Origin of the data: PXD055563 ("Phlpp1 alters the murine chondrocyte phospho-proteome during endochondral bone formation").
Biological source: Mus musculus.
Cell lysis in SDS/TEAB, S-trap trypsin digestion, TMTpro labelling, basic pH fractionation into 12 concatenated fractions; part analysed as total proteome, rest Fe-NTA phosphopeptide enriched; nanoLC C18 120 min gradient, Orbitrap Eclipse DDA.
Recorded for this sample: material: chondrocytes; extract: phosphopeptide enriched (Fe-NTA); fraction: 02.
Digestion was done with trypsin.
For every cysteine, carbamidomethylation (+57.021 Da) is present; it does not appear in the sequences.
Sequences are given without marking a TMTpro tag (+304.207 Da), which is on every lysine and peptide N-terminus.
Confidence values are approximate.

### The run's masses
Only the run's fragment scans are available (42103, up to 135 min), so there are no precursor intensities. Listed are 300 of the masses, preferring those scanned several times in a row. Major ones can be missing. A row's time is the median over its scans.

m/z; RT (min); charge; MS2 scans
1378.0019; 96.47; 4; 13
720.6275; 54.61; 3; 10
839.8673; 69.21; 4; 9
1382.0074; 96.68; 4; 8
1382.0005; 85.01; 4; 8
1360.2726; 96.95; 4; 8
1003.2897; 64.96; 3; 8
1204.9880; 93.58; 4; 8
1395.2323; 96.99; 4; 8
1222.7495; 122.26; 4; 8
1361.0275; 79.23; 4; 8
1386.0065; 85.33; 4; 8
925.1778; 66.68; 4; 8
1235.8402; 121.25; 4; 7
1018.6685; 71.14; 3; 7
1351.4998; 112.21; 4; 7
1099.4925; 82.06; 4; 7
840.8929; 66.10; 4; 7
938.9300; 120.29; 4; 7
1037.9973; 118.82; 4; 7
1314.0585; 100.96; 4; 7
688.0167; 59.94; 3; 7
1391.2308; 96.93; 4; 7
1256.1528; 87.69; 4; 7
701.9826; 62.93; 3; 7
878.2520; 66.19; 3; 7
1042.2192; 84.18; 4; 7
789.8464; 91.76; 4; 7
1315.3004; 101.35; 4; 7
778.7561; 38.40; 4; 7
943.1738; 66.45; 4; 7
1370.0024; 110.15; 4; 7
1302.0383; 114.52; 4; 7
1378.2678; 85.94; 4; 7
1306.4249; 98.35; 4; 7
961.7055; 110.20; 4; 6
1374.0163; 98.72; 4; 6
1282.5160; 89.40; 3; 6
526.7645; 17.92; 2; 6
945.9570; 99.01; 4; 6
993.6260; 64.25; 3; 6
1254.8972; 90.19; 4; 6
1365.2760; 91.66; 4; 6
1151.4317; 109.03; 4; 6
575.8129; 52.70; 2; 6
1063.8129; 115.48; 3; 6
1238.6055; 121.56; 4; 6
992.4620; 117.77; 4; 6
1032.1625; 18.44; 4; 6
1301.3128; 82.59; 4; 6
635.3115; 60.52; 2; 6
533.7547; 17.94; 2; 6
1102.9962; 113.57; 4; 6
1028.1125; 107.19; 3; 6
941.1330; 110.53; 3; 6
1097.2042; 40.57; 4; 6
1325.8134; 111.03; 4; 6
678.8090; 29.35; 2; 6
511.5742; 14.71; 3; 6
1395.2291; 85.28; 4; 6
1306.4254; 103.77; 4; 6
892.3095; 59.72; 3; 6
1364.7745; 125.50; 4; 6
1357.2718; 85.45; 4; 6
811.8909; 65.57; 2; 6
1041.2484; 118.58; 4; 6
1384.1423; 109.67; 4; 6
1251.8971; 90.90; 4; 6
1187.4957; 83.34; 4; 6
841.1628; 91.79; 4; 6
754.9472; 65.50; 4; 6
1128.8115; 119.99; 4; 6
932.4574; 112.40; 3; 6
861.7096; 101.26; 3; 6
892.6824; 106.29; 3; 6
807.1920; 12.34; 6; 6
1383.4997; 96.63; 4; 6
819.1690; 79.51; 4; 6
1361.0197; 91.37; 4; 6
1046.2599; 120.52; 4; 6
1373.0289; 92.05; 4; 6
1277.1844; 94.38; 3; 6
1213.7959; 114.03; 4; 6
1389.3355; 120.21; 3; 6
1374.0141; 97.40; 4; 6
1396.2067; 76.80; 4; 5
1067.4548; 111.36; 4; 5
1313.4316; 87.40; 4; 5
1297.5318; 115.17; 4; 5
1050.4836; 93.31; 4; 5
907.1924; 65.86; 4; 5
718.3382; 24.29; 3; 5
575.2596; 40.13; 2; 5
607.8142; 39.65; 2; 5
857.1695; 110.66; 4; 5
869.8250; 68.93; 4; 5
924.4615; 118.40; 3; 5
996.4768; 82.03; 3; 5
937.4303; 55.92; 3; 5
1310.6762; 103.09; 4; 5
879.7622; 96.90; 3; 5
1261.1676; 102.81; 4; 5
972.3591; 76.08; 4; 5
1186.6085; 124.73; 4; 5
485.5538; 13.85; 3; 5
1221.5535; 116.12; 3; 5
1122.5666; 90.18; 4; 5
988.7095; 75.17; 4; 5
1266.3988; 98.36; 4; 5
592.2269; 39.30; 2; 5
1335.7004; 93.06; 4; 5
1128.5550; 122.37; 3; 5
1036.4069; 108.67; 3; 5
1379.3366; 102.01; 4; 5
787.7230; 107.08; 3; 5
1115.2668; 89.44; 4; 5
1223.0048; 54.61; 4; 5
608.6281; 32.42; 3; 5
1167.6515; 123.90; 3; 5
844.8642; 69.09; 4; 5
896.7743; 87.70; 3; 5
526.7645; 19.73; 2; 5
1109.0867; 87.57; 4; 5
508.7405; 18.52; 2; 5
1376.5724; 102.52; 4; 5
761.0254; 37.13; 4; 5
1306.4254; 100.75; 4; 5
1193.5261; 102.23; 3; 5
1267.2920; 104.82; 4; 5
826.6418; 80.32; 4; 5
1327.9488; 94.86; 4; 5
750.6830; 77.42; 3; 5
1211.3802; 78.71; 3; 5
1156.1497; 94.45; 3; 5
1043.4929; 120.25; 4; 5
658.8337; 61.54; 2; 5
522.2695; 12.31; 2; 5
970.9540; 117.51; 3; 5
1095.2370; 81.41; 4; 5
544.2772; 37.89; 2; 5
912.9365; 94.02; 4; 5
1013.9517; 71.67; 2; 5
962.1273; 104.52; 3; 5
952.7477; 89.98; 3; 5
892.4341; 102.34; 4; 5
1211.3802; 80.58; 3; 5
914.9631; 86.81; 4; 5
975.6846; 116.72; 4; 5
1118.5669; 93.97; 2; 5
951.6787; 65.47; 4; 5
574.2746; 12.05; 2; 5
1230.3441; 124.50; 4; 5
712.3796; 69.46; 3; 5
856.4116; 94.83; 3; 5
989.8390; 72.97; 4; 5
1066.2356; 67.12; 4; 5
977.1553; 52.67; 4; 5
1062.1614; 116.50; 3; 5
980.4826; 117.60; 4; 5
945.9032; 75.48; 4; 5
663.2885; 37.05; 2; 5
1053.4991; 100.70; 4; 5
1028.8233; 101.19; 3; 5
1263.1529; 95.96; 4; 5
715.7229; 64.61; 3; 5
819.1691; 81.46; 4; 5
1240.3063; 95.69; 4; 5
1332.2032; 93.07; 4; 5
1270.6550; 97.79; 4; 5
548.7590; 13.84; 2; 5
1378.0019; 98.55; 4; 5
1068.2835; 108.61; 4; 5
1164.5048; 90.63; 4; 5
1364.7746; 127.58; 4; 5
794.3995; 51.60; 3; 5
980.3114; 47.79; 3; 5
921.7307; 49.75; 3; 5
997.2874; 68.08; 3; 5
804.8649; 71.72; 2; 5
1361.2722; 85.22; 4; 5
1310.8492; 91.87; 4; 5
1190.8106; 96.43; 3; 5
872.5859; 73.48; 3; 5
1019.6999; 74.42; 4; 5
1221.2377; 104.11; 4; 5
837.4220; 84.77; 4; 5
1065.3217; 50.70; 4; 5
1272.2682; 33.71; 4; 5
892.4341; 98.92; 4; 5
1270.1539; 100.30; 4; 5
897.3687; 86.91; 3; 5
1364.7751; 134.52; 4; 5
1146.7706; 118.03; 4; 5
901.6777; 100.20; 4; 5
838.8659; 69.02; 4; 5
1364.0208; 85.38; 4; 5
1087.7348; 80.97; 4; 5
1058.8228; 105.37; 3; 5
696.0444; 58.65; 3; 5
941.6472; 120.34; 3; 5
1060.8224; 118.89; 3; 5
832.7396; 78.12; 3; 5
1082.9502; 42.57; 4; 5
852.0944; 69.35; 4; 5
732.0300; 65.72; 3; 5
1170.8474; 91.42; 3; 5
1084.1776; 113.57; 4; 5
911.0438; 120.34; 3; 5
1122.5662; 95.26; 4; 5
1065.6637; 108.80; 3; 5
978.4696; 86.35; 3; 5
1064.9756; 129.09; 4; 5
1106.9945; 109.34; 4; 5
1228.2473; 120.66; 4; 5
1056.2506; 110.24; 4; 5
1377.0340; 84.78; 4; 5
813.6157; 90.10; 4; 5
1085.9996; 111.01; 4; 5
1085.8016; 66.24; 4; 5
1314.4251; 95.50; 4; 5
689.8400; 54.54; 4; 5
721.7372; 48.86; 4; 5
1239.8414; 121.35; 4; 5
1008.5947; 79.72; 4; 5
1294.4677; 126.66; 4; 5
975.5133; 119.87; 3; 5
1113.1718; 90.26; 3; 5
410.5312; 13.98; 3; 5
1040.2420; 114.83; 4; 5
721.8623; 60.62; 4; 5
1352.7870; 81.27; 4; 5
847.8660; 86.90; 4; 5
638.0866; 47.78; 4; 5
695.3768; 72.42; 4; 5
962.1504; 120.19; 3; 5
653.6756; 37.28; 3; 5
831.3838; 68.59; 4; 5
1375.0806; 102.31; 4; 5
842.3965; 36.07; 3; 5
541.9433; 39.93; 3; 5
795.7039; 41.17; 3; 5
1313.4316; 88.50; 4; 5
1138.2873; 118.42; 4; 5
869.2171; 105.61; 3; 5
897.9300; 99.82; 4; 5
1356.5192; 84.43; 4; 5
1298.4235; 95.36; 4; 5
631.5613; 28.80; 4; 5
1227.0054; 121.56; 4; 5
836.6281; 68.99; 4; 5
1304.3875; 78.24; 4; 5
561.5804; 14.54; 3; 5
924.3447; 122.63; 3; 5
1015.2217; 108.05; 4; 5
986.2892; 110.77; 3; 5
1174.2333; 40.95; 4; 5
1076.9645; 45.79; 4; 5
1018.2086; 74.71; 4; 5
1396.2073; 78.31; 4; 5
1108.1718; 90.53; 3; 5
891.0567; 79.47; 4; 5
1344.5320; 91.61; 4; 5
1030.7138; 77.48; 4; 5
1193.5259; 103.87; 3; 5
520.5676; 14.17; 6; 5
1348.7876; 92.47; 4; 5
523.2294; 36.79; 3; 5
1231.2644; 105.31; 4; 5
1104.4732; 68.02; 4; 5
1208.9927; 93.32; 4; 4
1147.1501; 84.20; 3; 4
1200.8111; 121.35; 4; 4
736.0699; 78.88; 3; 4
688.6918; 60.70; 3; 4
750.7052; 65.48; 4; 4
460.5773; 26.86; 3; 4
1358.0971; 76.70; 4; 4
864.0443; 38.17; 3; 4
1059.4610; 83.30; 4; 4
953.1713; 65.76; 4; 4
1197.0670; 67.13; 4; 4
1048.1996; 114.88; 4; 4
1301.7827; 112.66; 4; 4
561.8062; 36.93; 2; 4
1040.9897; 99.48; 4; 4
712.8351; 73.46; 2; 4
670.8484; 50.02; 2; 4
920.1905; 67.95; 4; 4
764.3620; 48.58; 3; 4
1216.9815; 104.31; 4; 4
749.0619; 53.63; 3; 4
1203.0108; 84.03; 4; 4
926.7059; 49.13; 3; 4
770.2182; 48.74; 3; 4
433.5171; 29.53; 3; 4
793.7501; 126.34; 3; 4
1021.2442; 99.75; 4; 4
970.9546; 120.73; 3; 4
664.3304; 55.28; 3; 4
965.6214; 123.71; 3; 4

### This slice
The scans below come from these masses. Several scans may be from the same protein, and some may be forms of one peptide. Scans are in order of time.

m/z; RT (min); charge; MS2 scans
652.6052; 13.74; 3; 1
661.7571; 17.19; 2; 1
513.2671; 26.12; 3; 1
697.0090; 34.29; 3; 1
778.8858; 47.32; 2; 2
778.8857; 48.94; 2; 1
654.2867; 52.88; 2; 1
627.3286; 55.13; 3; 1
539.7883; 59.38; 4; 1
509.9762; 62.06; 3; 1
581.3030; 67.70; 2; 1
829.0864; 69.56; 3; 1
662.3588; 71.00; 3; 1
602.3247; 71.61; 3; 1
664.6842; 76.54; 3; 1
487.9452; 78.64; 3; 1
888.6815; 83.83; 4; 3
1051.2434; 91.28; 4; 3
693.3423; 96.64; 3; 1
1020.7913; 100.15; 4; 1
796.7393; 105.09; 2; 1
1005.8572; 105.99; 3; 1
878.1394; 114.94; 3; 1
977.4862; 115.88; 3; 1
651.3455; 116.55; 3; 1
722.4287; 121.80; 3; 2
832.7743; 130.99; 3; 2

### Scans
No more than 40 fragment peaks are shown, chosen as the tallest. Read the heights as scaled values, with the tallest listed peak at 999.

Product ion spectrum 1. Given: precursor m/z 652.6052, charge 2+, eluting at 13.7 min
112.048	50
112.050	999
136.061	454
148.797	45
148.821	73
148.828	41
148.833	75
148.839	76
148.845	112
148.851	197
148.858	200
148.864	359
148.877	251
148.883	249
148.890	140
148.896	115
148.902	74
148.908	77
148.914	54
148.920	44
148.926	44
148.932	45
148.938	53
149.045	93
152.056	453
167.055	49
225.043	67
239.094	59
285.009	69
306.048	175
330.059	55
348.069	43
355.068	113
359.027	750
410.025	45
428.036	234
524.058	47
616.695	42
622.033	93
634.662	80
Assigned peaks: none made
Proposed peptide: unknown

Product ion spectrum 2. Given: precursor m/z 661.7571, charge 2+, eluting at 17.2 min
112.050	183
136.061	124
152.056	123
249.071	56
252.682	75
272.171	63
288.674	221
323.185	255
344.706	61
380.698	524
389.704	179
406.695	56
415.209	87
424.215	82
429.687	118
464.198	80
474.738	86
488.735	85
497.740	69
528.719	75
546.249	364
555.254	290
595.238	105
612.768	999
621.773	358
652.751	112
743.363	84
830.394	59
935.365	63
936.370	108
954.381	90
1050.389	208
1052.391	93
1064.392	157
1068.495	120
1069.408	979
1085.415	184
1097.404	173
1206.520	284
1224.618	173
Assigned peaks: {"612.768": "prec-H3PO4++", "380.698": "b4-H3PO4++", "546.249": "b7-H3PO4++", "429.687": "b4++", "652.751": "prec-H2O++", "595.238": "b7++", "488.735": "b6-H3PO4++", "424.215": "b5-H3PO4++", "464.198": "b5-H2O++", "528.719": "b6-H2O++", "249.071": "y2"}
Proposed peptide: RDS(+79.97)DSEDD
Certainty: 0.95

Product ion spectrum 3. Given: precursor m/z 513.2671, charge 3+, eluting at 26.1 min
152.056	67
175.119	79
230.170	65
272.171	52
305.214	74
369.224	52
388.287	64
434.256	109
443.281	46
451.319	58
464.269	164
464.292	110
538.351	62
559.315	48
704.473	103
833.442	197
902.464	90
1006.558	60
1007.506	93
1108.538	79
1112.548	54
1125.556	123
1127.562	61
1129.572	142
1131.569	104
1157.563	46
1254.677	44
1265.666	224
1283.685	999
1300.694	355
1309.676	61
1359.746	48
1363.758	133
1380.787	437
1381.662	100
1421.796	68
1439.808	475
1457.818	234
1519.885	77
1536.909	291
Assigned peaks: {"833.442": "b4", "434.256": "b1", "902.464": "b5-H3PO4", "305.214": "intact tag", "538.351": "y2", "1006.558": "y6-H3PO4", "451.319": "y1"}
Proposed peptide: EQRDS(+79.97)SK
Certainty: 0.85

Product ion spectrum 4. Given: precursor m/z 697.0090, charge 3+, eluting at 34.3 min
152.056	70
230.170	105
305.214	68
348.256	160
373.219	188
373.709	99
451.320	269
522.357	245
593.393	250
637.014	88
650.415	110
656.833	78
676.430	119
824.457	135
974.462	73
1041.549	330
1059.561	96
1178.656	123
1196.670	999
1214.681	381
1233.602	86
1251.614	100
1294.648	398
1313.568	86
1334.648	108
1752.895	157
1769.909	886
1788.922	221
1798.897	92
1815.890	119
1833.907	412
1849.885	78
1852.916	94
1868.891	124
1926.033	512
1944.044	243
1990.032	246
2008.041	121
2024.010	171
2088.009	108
Assigned peaks: {"451.320": "y1", "593.393": "y3", "522.357": "y2", "824.457": "y5-NH3", "676.430": "y4-CH4SO", "1251.614": "b9-H3PO4", "373.709": "b4-H3PO4++", "305.214": "intact tag"}
Proposed peptide: SRS(+79.97)ESETSTM(+15.99)AAK
Certainty: 0.45
Other contenders: S(+79.97)RSESETSTM(+15.99)AAK (0.30)
Positional isomers that this scan does not fully resolve.

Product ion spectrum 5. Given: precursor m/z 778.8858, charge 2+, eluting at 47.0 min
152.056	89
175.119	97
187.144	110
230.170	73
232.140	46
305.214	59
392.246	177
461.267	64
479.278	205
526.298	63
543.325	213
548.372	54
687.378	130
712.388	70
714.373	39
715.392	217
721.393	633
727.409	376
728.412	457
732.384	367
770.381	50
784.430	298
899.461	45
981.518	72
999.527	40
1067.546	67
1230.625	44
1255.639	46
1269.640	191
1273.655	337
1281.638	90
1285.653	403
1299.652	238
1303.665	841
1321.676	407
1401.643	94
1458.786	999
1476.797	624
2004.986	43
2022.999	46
Assigned peaks: {"727.409": "y7", "732.384": "b5-H3PO4", "543.325": "y5", "479.278": "b2", "392.246": "b1", "175.119": "y1", "1067.546": "y11-H3PO4", "461.267": "b2-H2O", "526.298": "y5-NH3", "305.214": "intact tag", "232.140": "y2"}
Proposed peptide: SSPSS(+79.97)PSPTLGR
Certainty: 0.80
Other contenders: SSPS(+79.97)SPSPTLGR (0.20)
Positional isomers that this scan does not fully resolve.

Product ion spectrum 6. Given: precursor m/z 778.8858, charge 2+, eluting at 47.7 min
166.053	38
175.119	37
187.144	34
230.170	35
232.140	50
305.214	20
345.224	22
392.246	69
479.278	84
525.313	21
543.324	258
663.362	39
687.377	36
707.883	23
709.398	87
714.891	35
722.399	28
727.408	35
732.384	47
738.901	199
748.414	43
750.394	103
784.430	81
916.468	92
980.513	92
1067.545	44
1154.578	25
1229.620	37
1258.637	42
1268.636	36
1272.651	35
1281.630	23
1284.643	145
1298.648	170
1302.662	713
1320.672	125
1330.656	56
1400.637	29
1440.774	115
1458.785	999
Assigned peaks: {"543.324": "y5", "750.394": "b5", "916.468": "b7-H3PO4", "980.513": "y10-H3PO4", "709.398": "y7-H3PO4", "479.278": "b2", "392.246": "b1", "232.140": "y2", "732.384": "b5-H2O", "1067.545": "y11-H3PO4", "663.362": "b4", "175.119": "y1", "722.399": "a5", "345.224": "y3", "525.313": "y5-H2O", "305.214": "intact tag"}
Proposed peptide: SSPSSPS(+79.97)PTLGR
Certainty: 0.90
Other contenders: SSPSS(+79.97)PSPTLGR (0.10)
Positional isomers that this scan does not fully resolve.

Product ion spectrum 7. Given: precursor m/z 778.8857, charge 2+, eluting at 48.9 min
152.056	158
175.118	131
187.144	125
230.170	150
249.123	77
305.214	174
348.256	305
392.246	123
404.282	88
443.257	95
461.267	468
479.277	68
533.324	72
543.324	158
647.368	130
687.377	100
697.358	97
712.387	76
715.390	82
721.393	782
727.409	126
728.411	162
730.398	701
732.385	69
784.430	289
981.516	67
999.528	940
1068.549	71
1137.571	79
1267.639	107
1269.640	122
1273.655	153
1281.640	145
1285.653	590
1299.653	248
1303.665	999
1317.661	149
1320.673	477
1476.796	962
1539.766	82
Same precursor as scan 6. A modification may sit on another residue here, which would move the fragments between the two sites. The peaks in common include scan 6's b1, b2, y1 and y5.
Assigned peaks: {"461.267": "b2-H2O", "305.214": "intact tag", "543.324": "y5", "175.118": "y1", "727.409": "y7", "392.246": "b1", "732.385": "b5-H3PO4", "479.277": "b2"}
Proposed peptide: SSPSS(+79.97)PSPTLGR
Certainty: 0.65
Other contenders: SSPS(+79.97)SPSPTLGR (0.20)
Positional isomers that this scan does not fully resolve.

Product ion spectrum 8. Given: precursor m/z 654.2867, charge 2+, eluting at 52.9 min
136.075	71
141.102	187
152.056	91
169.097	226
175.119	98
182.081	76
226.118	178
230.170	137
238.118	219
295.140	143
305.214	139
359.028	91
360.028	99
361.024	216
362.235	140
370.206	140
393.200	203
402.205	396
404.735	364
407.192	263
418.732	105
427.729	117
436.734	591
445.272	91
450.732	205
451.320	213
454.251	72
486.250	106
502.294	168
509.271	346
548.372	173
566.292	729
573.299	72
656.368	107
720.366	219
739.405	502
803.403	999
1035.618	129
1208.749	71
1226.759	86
Assigned peaks: {"803.403": "b6-H3PO4", "566.292": "b3", "509.271": "b2", "407.192": "y4", "720.366": "b5", "226.118": "internal PAG", "502.294": "b3-CH4SO", "362.235": "b1", "305.214": "intact tag", "656.368": "b5-CH4SO", "445.272": "b2-CH4SO", "182.081": "y1", "136.075": "immonium Y"}
Proposed peptide: GM(+15.99)GPGT(+79.97)PAGY
Certainty: 0.99

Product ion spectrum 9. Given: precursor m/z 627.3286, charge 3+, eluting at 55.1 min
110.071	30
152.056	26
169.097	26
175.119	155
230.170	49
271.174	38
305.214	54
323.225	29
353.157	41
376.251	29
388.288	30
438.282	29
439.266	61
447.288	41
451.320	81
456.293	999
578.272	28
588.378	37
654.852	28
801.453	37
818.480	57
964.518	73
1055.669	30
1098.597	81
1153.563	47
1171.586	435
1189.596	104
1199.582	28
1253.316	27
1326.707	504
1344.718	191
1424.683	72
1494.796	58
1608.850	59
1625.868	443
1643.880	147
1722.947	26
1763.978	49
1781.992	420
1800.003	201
Assigned peaks: {"456.293": "y4", "1326.707": "b10-H3PO4", "175.119": "y1", "1098.597": "b8-H3PO4", "964.518": "y9-H3PO4", "1424.683": "b10", "439.266": "y4-NH3", "1494.796": "b12-H3PO4", "818.480": "b5", "305.214": "intact tag", "447.288": "b2", "271.174": "y2-NH3", "801.453": "b5-NH3", "438.282": "y4-H2O", "376.251": "b1", "169.097": "internal PA"}
Proposed peptide: AATNRPNS(+79.97)IDPALR
Certainty: 0.99

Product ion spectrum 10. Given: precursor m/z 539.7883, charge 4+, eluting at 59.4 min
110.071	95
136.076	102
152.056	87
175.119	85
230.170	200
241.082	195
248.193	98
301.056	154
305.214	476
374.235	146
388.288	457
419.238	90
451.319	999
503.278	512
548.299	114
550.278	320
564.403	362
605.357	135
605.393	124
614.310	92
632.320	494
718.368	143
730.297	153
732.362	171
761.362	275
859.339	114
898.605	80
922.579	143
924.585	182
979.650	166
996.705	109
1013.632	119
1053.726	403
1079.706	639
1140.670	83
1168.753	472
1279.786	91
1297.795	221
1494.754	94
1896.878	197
Assigned peaks: {"451.319": "y1", "503.278": "b2-H3PO4", "632.320": "b3-H3PO4", "305.214": "intact tag", "1168.753": "y5", "1053.726": "y4", "564.403": "y2", "761.362": "b4-H3PO4", "1297.795": "y6", "730.297": "b3", "605.357": "internal DGK", "859.339": "b4", "996.705": "y3", "1494.754": "b8-H3PO4", "1279.786": "y6-H2O"}
Proposed peptide: S(+79.97)EEEEDGKLK
Certainty: 0.99

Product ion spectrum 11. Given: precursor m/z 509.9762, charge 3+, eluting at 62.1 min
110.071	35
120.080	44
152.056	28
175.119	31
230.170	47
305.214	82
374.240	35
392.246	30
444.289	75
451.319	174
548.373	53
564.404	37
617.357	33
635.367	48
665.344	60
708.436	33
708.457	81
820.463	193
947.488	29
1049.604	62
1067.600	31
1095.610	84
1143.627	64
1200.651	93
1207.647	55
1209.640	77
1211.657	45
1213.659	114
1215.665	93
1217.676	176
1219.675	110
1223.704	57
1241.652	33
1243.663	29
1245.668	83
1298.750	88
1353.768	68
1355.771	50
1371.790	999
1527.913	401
Assigned peaks: {"1527.913": "prec", "820.463": "b4", "451.319": "y1", "305.214": "intact tag", "708.457": "y4", "120.080": "immonium F", "564.404": "y2", "1067.600": "y7", "947.488": "b6-NH3"}
Proposed peptide: RPFDSGLK
Certainty: 0.99

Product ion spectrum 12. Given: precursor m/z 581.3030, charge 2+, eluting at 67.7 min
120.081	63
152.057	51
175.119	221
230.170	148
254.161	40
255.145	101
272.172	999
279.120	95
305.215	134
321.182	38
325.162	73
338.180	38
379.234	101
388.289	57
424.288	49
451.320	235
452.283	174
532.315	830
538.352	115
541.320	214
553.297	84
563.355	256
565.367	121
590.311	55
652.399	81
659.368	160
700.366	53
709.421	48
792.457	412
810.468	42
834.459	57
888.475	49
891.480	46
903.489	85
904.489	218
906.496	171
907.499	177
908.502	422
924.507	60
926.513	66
Assigned peaks: {"272.172": "y2", "532.315": "prec-H3PO4++", "792.457": "b5-H3PO4", "175.119": "y1", "452.283": "b1", "305.215": "intact tag", "565.367": "b2", "255.145": "y2-NH3", "652.399": "b3", "120.081": "immonium F", "424.288": "a1", "709.421": "b4", "254.161": "y2-H2O"}
Proposed peptide: FISGT(+79.97)PR
Certainty: 0.99

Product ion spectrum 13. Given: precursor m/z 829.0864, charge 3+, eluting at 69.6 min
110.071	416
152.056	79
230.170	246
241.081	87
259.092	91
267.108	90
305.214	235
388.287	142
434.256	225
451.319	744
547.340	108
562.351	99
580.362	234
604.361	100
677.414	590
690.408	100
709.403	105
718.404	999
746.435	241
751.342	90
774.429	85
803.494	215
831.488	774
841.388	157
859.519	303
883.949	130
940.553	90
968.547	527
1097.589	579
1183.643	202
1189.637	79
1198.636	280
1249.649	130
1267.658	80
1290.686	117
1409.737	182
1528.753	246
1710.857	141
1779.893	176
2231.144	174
Assigned peaks: {"718.404": "b4", "831.488": "b5", "451.319": "y1", "677.414": "y3", "1097.589": "b7", "968.547": "b6", "110.071": "immonium H", "859.519": "y5-H3PO4", "1198.636": "b8", "1528.753": "b11", "746.435": "y4-H3PO4", "305.214": "intact tag", "580.362": "y2", "434.256": "b1", "803.494": "a5", "1710.857": "b13-H3PO4", "1290.686": "y9-H3PO4", "547.340": "b2", "604.361": "b3", "690.408": "a4", "562.351": "y2-H2O", "267.108": "internal HE", "940.553": "a6", "1267.658": "b9-H2O", "1189.637": "y8-H3PO4"}
Proposed peptide: ELGNIHETSQDLS(+79.97)PEK
Certainty: 0.99

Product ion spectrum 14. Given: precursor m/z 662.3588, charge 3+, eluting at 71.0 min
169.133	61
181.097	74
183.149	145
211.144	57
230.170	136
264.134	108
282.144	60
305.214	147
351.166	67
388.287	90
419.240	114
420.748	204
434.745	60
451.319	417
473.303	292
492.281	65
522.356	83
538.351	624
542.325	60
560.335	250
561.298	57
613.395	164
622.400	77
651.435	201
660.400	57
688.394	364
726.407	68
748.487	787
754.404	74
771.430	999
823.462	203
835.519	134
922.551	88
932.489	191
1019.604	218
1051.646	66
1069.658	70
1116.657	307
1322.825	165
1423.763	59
Assigned peaks: {"771.430": "b5-H3PO4", "748.487": "y4", "538.351": "y2", "451.319": "y1", "688.394": "b4", "1116.657": "y8", "473.303": "b2", "560.335": "b3", "1019.604": "y7", "651.435": "y3", "305.214": "intact tag", "183.149": "internal PL-CO", "835.519": "y5", "264.134": "internal PPS-H2O", "922.551": "y6", "542.325": "b3-H2O", "282.144": "internal PPS", "211.144": "internal PL", "660.400": "a4"}
Proposed peptide: PASQT(+79.97)PPSSPLSK
Certainty: 0.99

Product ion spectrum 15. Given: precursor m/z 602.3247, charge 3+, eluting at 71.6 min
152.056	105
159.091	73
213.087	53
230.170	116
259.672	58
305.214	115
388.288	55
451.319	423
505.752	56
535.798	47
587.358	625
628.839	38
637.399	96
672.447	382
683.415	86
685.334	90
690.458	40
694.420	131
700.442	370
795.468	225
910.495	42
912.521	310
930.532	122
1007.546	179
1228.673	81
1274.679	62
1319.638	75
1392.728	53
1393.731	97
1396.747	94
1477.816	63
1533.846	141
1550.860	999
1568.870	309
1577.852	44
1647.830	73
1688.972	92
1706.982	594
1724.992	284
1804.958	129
Assigned peaks: {"587.358": "b3-H3PO4", "451.319": "y1", "700.442": "b4-H3PO4", "912.521": "b6-H3PO4", "795.468": "y4", "1007.546": "y6", "694.420": "y3", "1804.958": "prec", "305.214": "intact tag", "637.399": "y2", "685.334": "b3", "159.091": "immonium W", "259.672": "b2++", "505.752": "b6++", "535.798": "b8-H3PO4++", "910.495": "y5", "628.839": "b9-H3PO4++"}
Proposed peptide: RGS(+79.97)LPDTGWK
Certainty: 0.99

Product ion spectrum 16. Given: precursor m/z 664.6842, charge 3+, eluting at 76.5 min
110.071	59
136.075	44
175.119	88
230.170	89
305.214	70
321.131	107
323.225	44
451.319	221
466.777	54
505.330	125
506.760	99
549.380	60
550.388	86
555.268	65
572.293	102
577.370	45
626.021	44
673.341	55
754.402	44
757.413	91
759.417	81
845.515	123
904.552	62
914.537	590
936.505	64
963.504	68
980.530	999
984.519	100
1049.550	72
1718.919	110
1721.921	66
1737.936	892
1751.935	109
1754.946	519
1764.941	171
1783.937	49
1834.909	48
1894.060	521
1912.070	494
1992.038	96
Assigned peaks: {"980.530": "y8", "914.537": "b6-H3PO4", "505.330": "b2", "845.515": "b5", "572.293": "y4", "506.760": "b6++", "1992.038": "prec", "175.119": "y1", "1049.550": "y9-H3PO4", "305.214": "intact tag", "963.504": "y8-NH3", "555.268": "y4-NH3", "673.341": "y5"}
Proposed peptide: SLPSRS(+79.97)PPITPNWR
Certainty: 0.99

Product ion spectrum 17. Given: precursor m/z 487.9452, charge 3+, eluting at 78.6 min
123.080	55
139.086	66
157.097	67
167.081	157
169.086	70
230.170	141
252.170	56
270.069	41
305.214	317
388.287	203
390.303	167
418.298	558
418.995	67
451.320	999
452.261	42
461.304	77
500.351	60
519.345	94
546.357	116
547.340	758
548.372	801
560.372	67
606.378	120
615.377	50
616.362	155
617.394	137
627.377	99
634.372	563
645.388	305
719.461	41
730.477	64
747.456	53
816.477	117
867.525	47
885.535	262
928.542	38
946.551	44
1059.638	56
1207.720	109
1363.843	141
Assigned peaks: {"451.320": "y1", "548.372": "y2", "547.340": "b2", "634.372": "b3", "418.298": "b1", "305.214": "intact tag", "390.303": "a1", "616.362": "b3-H2O", "617.394": "y3-H3PO4", "606.378": "a3", "816.477": "b5-H3PO4", "519.345": "a2", "730.477": "y4-H3PO4", "747.456": "b4", "946.551": "y6-H3PO4", "719.461": "a4"}
Proposed peptide: LESLS(+79.97)PK
Certainty: 0.99

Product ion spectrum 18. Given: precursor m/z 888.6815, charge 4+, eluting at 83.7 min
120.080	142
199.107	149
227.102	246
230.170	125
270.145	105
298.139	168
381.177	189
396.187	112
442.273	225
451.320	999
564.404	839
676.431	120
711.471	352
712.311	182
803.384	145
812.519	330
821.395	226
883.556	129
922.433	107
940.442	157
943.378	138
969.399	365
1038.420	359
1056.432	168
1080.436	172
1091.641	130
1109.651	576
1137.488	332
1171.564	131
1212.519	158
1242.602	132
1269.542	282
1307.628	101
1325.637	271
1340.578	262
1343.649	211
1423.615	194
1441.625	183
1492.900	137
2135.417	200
Assigned peaks: {"451.320": "y1", "564.404": "y2", "1109.651": "y7", "969.399": "b6", "1038.420": "b7-H2O", "711.471": "y3", "1137.488": "b8-H2O", "812.519": "y4", "1269.542": "b10", "1340.578": "b11", "227.102": "internal EP", "442.273": "b1", "1343.649": "b12-H3PO4", "1423.615": "b12-H2O", "1441.625": "b12", "712.311": "b12-H2O++", "298.139": "internal PEA", "1056.432": "b7", "1212.519": "b9", "199.107": "internal TP", "120.080": "immonium F", "1242.602": "b11-H3PO4", "1171.564": "b10-H3PO4", "1091.641": "y7-H2O", "883.556": "y5", "270.145": "internal ATP"}
Proposed peptide: HSS(+79.97)TGDSVGGATPATGSVSGESEPEATFLK
Certainty: 0.40
Other contenders: HS(+79.97)STGDSVGGATPATGSVSGESEPEATFLK (0.25); HSST(+79.97)GDSVGGATPATGSVSGESEPEATFLK (0.20)
Positional isomers that this scan does not fully resolve.

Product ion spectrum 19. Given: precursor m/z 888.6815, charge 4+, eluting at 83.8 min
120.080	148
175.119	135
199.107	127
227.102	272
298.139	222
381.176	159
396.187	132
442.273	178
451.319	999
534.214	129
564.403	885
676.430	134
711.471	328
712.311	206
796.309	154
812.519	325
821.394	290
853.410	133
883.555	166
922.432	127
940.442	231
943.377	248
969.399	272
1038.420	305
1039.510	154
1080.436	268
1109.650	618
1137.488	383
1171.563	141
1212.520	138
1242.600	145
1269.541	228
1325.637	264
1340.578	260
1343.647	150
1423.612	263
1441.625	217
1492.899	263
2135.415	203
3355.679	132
Assigned peaks: {"451.319": "y1", "564.403": "y2", "1109.650": "y7", "1137.488": "b8-H2O", "711.471": "y3", "812.519": "y4", "1038.420": "b7-H2O", "227.102": "internal EP", "969.399": "b6", "1423.612": "b12-H2O", "1340.578": "b11", "1269.541": "b10", "298.139": "internal PEA", "1441.625": "b12", "712.311": "b12-H2O++", "442.273": "b1", "883.555": "y5", "1343.647": "b12-H3PO4", "120.080": "immonium F", "1242.600": "b11-H3PO4", "1171.563": "b10-H3PO4", "1212.520": "b9", "199.107": "internal TP"}
Proposed peptide: HSS(+79.97)TGDSVGGATPATGSVSGESEPEATFLK
Certainty: 0.40
Other contenders: HS(+79.97)STGDSVGGATPATGSVSGESEPEATFLK (0.25); HSST(+79.97)GDSVGGATPATGSVSGESEPEATFLK (0.20)
Positional isomers that this scan does not fully resolve.

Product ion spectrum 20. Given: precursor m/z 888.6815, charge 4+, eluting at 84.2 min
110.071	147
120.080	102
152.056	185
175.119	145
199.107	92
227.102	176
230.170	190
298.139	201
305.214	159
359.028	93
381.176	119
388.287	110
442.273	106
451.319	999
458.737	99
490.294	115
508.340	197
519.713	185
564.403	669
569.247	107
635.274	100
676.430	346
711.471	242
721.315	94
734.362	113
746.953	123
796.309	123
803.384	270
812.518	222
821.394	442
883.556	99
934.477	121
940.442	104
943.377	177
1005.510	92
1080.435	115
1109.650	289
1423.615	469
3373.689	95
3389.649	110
Assigned peaks: {"451.319": "y1", "564.403": "y2", "1423.615": "b12-H2O", "1109.650": "y7", "711.471": "y3", "812.518": "y4", "298.139": "internal PEA", "519.713": "b7-H2O++", "227.102": "internal EP", "305.214": "intact tag", "110.071": "immonium H", "569.247": "b8-H2O++", "442.273": "b1", "120.080": "immonium F", "635.274": "b10++", "883.556": "y5", "721.315": "b12++", "199.107": "internal TP"}
Proposed peptide: HSSTGDS(+79.97)VGGATPATGSVSGESEPEATFLK
Certainty: 0.40
Other contenders: HSS(+79.97)TGDSVGGATPATGSVSGESEPEATFLK (0.20); HS(+79.97)STGDSVGGATPATGSVSGESEPEATFLK (0.15); HSST(+79.97)GDSVGGATPATGSVSGESEPEATFLK (0.10)
Positional isomers that this scan does not fully resolve.

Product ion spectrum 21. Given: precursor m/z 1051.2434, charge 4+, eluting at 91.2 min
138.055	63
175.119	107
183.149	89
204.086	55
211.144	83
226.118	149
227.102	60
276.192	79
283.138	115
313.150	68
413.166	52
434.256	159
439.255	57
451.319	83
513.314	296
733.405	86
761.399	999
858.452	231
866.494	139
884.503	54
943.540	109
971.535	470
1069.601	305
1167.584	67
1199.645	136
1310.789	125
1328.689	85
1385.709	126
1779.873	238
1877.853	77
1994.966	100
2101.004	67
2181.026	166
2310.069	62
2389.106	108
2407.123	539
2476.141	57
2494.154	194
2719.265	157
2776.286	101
Assigned peaks: {"761.399": "b4", "2407.123": "y21-H3PO4", "971.535": "b6", "513.314": "y4", "1779.873": "y15-H3PO4", "858.452": "b5", "2494.154": "y22-H3PO4", "2181.026": "y19-H3PO4", "434.256": "b1", "2719.265": "y24-H3PO4", "226.118": "internal PQ", "866.494": "y7-H3PO4", "1199.645": "b8", "1385.709": "b10", "283.138": "internal GPQ", "943.540": "a6", "175.119": "y1", "2776.286": "y25-H3PO4", "1994.966": "y17-H3PO4", "183.149": "internal PL-CO", "733.405": "a4", "1328.689": "b9", "211.144": "internal PL", "1877.853": "y15", "313.150": "internal PQS", "1167.584": "y10-H3PO4", "2310.069": "y20-H3PO4", "227.102": "internal PE", "439.255": "internal EPLV", "413.166": "internal EEGP"}
Proposed peptide: ETPEPLVEEGPQSPEGESQPWLTDDADQRS(+79.97)PLQR
Certainty: 0.95

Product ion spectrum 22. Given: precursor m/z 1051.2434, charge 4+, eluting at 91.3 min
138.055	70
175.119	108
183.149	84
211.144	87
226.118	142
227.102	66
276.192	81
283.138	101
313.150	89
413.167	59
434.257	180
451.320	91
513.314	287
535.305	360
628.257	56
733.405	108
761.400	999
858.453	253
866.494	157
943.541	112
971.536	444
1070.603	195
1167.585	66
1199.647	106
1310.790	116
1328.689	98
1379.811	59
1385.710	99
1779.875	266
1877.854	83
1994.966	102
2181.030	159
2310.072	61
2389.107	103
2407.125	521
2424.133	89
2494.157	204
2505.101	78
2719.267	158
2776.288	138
Same precursor as scan 21 and at about the same time. The peaks in common include scan 21's b5, b6, b8, b9, b10, y1, y4 and y15.
Assigned peaks: {"761.400": "b4", "2407.125": "y21-H3PO4", "971.536": "b6", "535.305": "b2", "513.314": "y4", "1779.875": "y15-H3PO4", "858.453": "b5", "2494.157": "y22-H3PO4", "1070.603": "b7", "434.257": "b1", "2181.030": "y19-H3PO4", "2719.267": "y24-H3PO4", "866.494": "y7-H3PO4", "226.118": "internal PQ", "2776.288": "y25-H3PO4", "943.541": "a6", "733.405": "a4", "175.119": "y1", "1199.647": "b8", "1994.966": "y17-H3PO4", "283.138": "internal GPQ", "1385.710": "b10", "1328.689": "b9", "313.150": "internal PQS", "211.144": "internal PL", "183.149": "internal PL-CO", "1877.854": "y15", "2505.101": "y21", "1167.585": "y10-H3PO4", "227.102": "internal PE", "2310.072": "y20-H3PO4", "413.167": "internal EEGP", "628.257": "internal PEGESQ"}
Proposed peptide: ETPEPLVEEGPQSPEGESQPWLTDDADQRS(+79.97)PLQR
Certainty: 0.99

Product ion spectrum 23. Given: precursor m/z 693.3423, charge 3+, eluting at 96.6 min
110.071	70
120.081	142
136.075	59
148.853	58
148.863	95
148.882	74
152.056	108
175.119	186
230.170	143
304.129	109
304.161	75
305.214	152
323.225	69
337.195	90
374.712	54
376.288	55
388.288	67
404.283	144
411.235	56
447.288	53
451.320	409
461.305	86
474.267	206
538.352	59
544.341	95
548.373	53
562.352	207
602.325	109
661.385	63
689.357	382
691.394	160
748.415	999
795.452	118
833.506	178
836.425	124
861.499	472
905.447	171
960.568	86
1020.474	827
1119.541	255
Assigned peaks: {"748.415": "b5", "1020.474": "y9-H3PO4", "861.499": "b6", "689.357": "y6", "1119.541": "y10-H3PO4", "562.352": "b3", "474.267": "y4", "175.119": "y1", "833.506": "a6", "905.447": "y8-H3PO4", "691.394": "b4", "305.214": "intact tag", "404.283": "b1", "120.081": "immonium F", "836.425": "y7", "602.325": "y5", "544.341": "b3-H2O", "461.305": "b2", "960.568": "b7", "304.161": "y2", "376.288": "a1"}
Proposed peptide: VGTEGLVDS(+79.97)FSQGLER
Certainty: 0.99

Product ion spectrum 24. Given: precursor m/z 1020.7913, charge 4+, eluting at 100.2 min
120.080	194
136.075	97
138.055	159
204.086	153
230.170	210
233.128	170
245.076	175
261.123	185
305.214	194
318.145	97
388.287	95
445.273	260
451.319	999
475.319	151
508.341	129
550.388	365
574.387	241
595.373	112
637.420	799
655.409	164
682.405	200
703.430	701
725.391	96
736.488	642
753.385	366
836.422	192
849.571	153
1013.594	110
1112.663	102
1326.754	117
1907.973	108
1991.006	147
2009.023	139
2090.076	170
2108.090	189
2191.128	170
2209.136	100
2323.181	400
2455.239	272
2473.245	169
Assigned peaks: {"451.319": "y1", "637.420": "y3", "703.430": "b4", "736.488": "y4", "550.388": "y2", "2455.239": "b21-H2O", "574.387": "b3", "305.214": "intact tag", "2108.090": "b18", "261.123": "internal PY", "2191.128": "b19-H2O", "2090.076": "b18-H2O", "233.128": "internal PY-CO", "2473.245": "b21", "849.571": "y5", "475.319": "b2", "1991.006": "b17-H2O", "2009.023": "b17", "1326.754": "b10", "1013.594": "b7", "1907.973": "b16", "1112.663": "b8", "2209.136": "b19", "136.075": "immonium Y", "318.145": "internal GPY"}
Proposed peptide: GLVEPVNVVDNGDGTHTVTYTPSQEGPYIVSVK
Certainty: 0.99

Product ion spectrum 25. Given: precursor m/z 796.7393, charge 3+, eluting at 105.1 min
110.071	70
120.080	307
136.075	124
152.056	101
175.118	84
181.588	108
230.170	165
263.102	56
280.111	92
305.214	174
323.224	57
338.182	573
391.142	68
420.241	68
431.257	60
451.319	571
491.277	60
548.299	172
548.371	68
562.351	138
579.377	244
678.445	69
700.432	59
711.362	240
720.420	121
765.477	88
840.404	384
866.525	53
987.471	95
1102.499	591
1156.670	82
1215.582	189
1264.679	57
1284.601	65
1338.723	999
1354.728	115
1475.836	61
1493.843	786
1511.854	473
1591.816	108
Assigned peaks: {"1102.499": "b7", "451.319": "y1", "840.404": "b5", "120.080": "immonium F", "579.377": "y2", "711.362": "b4", "1215.582": "b8", "305.214": "intact tag", "548.299": "b3", "562.351": "y2-NH3", "136.075": "immonium Y", "987.471": "b6", "765.477": "y4", "678.445": "y3", "420.241": "b1", "491.277": "b2", "263.102": "internal FD", "866.525": "y5"}
Proposed peptide: DAGYEFDICFTSVQK
Certainty: 0.99

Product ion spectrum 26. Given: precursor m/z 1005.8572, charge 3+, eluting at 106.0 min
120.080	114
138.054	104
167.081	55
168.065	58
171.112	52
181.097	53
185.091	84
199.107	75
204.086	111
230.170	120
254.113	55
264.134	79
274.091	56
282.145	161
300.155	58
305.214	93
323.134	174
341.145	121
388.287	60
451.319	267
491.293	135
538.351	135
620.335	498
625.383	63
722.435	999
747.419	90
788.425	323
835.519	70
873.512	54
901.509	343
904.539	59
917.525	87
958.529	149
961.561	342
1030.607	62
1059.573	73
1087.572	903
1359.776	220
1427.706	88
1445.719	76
Assigned peaks: {"722.435": "y4", "1087.572": "b7", "620.335": "b2", "901.509": "b5", "961.561": "y7-H3PO4", "788.425": "b4", "451.319": "y1", "1359.776": "y11-H3PO4", "282.145": "internal LGE-H2O", "958.529": "b6", "538.351": "y2", "491.293": "b1", "305.214": "intact tag", "1427.706": "b11-H2O", "185.091": "internal PS", "1445.719": "b11", "199.107": "internal PT", "1059.573": "a7", "835.519": "y5", "625.383": "y3", "904.539": "y6-H3PO4", "300.155": "internal LGE", "167.081": "internal PS-H2O", "873.512": "a5", "181.097": "internal PT-H2O", "171.112": "internal LG"}
Proposed peptide: WEPALGEPSSSIPTTVGS(+79.97)LPSSK
Certainty: 0.98

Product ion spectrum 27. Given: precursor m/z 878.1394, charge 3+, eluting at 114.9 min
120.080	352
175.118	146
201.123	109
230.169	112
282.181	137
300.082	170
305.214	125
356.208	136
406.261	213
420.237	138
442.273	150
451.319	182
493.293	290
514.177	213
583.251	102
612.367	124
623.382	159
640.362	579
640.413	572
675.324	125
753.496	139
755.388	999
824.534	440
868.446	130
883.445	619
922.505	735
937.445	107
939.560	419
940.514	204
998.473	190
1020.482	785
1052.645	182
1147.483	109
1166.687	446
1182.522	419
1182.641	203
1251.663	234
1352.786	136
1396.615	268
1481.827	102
Assigned peaks: {"1020.482": "b7-H2O", "640.413": "y6", "1166.687": "y11", "824.534": "y8", "939.560": "y9", "940.514": "b7-H3PO4", "1182.641": "b9-H3PO4", "1052.645": "y10", "623.382": "y6-NH3", "442.273": "b1", "175.118": "y1", "753.496": "y7", "420.237": "b6-H3PO4++", "282.181": "internal AIP", "1352.786": "y13", "356.208": "b4-H3PO4++", "675.324": "b10-H2O++", "305.214": "intact tag", "937.445": "b6", "1481.827": "y14"}
Proposed peptide: HLS(+79.97)SAGTIESVNLDAIPLAIAR
Certainty: 0.50
Other contenders: HLSS(+79.97)AGTIESVNLDAIPLAIAR (0.45)
Positional isomers that this scan does not fully resolve.

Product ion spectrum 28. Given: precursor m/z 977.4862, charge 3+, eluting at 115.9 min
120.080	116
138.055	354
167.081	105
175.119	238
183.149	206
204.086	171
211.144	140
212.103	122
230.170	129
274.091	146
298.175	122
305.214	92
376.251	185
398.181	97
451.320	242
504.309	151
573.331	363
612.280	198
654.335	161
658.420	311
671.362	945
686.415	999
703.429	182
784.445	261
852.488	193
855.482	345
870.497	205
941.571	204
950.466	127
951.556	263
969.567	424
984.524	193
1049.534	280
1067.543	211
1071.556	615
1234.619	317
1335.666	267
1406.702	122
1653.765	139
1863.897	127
Assigned peaks: {"686.415": "b4-H3PO4", "671.362": "y5", "1071.556": "y9", "969.567": "b7-H3PO4", "573.331": "b3-H3PO4", "855.482": "y7", "1234.619": "y10", "1049.534": "b7-H2O", "1335.666": "y11", "784.445": "y6", "175.119": "y1", "1067.543": "b7", "183.149": "internal LP-CO", "870.497": "b6-H3PO4", "984.524": "y8", "376.251": "b1", "654.335": "y5-NH3", "504.309": "b2", "211.144": "internal LP", "1653.765": "y14", "950.466": "b6-H2O", "1863.897": "y16", "1406.702": "y12", "298.175": "internal LPS", "212.103": "internal PN", "398.181": "internal PNW", "305.214": "intact tag"}
Proposed peptide: AQS(+79.97)LPSVPLSCATYSEALPNWVR
Certainty: 0.99

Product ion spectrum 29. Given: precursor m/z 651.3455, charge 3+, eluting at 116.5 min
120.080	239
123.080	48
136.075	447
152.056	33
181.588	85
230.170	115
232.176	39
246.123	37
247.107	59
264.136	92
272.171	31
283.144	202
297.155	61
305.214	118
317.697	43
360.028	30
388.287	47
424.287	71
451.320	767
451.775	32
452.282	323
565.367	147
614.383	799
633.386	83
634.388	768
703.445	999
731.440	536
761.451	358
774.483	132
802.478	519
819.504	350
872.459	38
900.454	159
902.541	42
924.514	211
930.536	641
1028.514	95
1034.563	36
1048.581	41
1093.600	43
Assigned peaks: {"614.383": "y2", "634.388": "b3-H3PO4", "451.320": "y1", "930.536": "b6-H3PO4", "731.440": "b4-H3PO4", "802.478": "b5-H3PO4", "136.075": "immonium Y", "761.451": "y3", "452.282": "b1", "120.080": "immonium F", "924.514": "y4", "900.454": "b5", "565.367": "b2", "305.214": "intact tag", "1028.514": "b6", "424.287": "a1", "297.155": "internal PAQ", "1093.600": "b7-H3PO4", "872.459": "a5"}
Proposed peptide: FLS(+79.97)PAQYFYK
Certainty: 0.99

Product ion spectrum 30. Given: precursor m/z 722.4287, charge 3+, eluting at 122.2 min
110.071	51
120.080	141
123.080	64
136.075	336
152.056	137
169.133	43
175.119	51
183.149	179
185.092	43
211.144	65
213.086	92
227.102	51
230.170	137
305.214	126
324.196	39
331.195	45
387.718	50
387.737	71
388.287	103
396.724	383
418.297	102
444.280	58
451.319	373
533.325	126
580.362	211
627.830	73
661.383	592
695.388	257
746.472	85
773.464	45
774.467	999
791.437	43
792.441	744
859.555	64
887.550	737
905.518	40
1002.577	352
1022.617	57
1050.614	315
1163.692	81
Assigned peaks: {"774.467": "b4", "792.441": "y4", "887.550": "b5", "661.383": "b3", "396.724": "y4++", "451.319": "y1", "1002.577": "y6", "136.075": "immonium Y", "1050.614": "b6", "695.388": "y3", "580.362": "y2", "183.149": "internal IP-CO", "305.214": "intact tag", "533.325": "b2", "418.297": "b1", "213.086": "internal PD", "746.472": "a4", "1163.692": "b7", "211.144": "internal IP", "859.555": "a5", "1022.617": "a6", "387.718": "y4-H2O++", "185.092": "internal PD-CO", "905.518": "y5"}
Proposed peptide: LDQLIYIPLPDEK
Certainty: 0.99

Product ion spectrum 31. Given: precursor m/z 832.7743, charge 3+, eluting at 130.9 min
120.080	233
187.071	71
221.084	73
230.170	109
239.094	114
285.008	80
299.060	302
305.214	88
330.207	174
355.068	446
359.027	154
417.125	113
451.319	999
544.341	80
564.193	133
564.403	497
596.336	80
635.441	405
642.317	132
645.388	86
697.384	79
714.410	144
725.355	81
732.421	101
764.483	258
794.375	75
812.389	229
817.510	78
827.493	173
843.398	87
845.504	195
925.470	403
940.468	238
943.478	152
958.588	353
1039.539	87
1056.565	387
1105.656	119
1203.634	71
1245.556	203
Assigned peaks: {"451.319": "y1", "564.403": "y2", "635.441": "y3", "925.470": "b6-H2O", "1056.565": "b7", "958.588": "b7-H3PO4", "764.483": "y4", "120.080": "immonium F", "812.389": "b5-H2O", "845.504": "b6-H3PO4", "943.478": "b6", "642.317": "b3", "1105.656": "b8-H3PO4", "417.125": "internal GEDD", "732.421": "b5-H3PO4", "305.214": "intact tag", "645.388": "b4-H3PO4", "725.355": "b4-H2O", "544.341": "b3-H3PO4", "1203.634": "b8", "187.071": "internal GE"}
Proposed peptide: S(+79.97)GITSLLFGEDDLEALK
Certainty: 0.99

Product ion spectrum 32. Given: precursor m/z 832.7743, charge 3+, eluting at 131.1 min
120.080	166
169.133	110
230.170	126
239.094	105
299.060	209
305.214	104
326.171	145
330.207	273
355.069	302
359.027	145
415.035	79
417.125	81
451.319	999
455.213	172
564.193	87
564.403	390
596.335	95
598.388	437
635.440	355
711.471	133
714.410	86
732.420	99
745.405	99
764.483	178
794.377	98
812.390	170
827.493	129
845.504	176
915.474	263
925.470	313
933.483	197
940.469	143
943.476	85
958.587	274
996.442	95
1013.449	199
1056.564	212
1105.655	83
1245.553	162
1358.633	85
Same precursor as scan 31 and at about the same time. A modification may sit on another residue here, which would move the fragments between the two sites. Recurring here: that scan's b6, b7, y1, y2, y3 and y4.
Assigned peaks: {"451.319": "y1", "564.403": "y2", "635.440": "y3", "925.470": "b6-H2O", "958.587": "b7-H3PO4", "1056.564": "b7", "764.483": "y4", "845.504": "b6-H3PO4", "812.390": "b5-H2O", "120.080": "immonium F", "305.214": "intact tag", "732.420": "b5-H3PO4", "943.476": "b6", "1105.655": "b8-H3PO4", "417.125": "internal GEDD"}
Proposed peptide: SGIT(+79.97)SLLFGEDDLEALK
Certainty: 0.65
Other contenders: S(+79.97)GITSLLFGEDDLEALK (0.25); SGITS(+79.97)LLFGEDDLEALK (0.05)
Positional isomers that this scan does not fully resolve.

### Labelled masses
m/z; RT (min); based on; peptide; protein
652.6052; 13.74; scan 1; unknown; -
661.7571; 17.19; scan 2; RDS(+79.97)DSEDD; Pdcl3
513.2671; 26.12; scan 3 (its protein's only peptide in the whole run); EQRDS(+79.97)SK; Slc16a2 (rests on one peptide)
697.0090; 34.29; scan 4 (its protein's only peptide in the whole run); SRS(+79.97)ESETSTM(+15.99)AAK (only a guess); Ark2n, if the peptide is right (rests on one peptide)
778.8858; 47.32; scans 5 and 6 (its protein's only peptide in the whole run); SSPSSPS(+79.97)PTLGR (site uncertain); Tmem245 (rests on one peptide)
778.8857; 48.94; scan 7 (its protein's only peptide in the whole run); SSPSS(+79.97)PSPTLGR (site uncertain); Tmem245 (rests on one peptide)
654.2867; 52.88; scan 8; GM(+15.99)GPGT(+79.97)PAGY; Sfpq
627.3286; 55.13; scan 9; AATNRPNS(+79.97)IDPALR; Vcp
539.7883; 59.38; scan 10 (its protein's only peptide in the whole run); S(+79.97)EEEEDGKLK; Top1 (rests on one peptide)
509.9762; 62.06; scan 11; RPFDSGLK; P4ha2
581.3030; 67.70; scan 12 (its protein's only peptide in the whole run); FISGT(+79.97)PR; Dcaf1 (rests on one peptide)
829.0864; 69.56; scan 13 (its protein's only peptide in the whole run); ELGNIHETSQDLS(+79.97)PEK; Dlgap5 (rests on one peptide)
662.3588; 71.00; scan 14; PASQT(+79.97)PPSSPLSK; Cracd
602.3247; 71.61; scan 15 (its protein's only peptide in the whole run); RGS(+79.97)LPDTGWK; Lrp4 (rests on one peptide)
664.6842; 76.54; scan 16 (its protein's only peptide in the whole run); SLPSRS(+79.97)PPITPNWR; Ptpn3 (rests on one peptide)
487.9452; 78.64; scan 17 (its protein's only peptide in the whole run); LESLS(+79.97)PK; Mllt1 (rests on one peptide)
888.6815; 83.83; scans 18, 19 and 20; HSS(+79.97)TGDSVGGATPATGSVSGESEPEATFLK (site uncertain); Cracd
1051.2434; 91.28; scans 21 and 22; ETPEPLVEEGPQSPEGESQPWLTDDADQRS(+79.97)PLQR; Cracd
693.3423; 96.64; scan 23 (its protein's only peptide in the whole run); VGTEGLVDS(+79.97)FSQGLER; Ppp6r2 (rests on one peptide)
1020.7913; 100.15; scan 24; GLVEPVNVVDNGDGTHTVTYTPSQEGPYIVSVK; Flnb
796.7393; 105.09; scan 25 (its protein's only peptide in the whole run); DAGYEFDICFTSVQK; Pgam1 (rests on one peptide)
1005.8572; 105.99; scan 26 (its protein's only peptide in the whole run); WEPALGEPSSSIPTTVGS(+79.97)LPSSK; Tsc1 (rests on one peptide)
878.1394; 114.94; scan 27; HLS(+79.97)SAGTIESVNLDAIPLAIAR (site uncertain); Cracd
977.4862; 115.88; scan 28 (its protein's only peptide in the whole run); AQS(+79.97)LPSVPLSCATYSEALPNWVR; Pnpla2 (rests on one peptide)
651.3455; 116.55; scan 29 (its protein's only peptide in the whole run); FLS(+79.97)PAQYFYK; Mdm1 (rests on one peptide)
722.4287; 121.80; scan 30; LDQLIYIPLPDEK; Vcp
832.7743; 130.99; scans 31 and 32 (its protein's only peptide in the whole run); S(+79.97)GITSLLFGEDDLEALK; Sgsm3 (rests on one peptide)

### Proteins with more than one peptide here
- Scans 9 and 30: 2 peptides of Transitional endoplasmic reticulum ATPase (Vcp, Q01853). These scans cover residues 345-358 and 639-651 of its 806 residues.
- Scans 14, 18, 19, 20, 21, 22 and 27: 4 peptides of Capping protein-inhibiting regulator of actin dynamics (Cracd, Q5PR69). These scans cover residues 130-151, 481-514, 933-962 and 1029-1041 of its 1291 residues.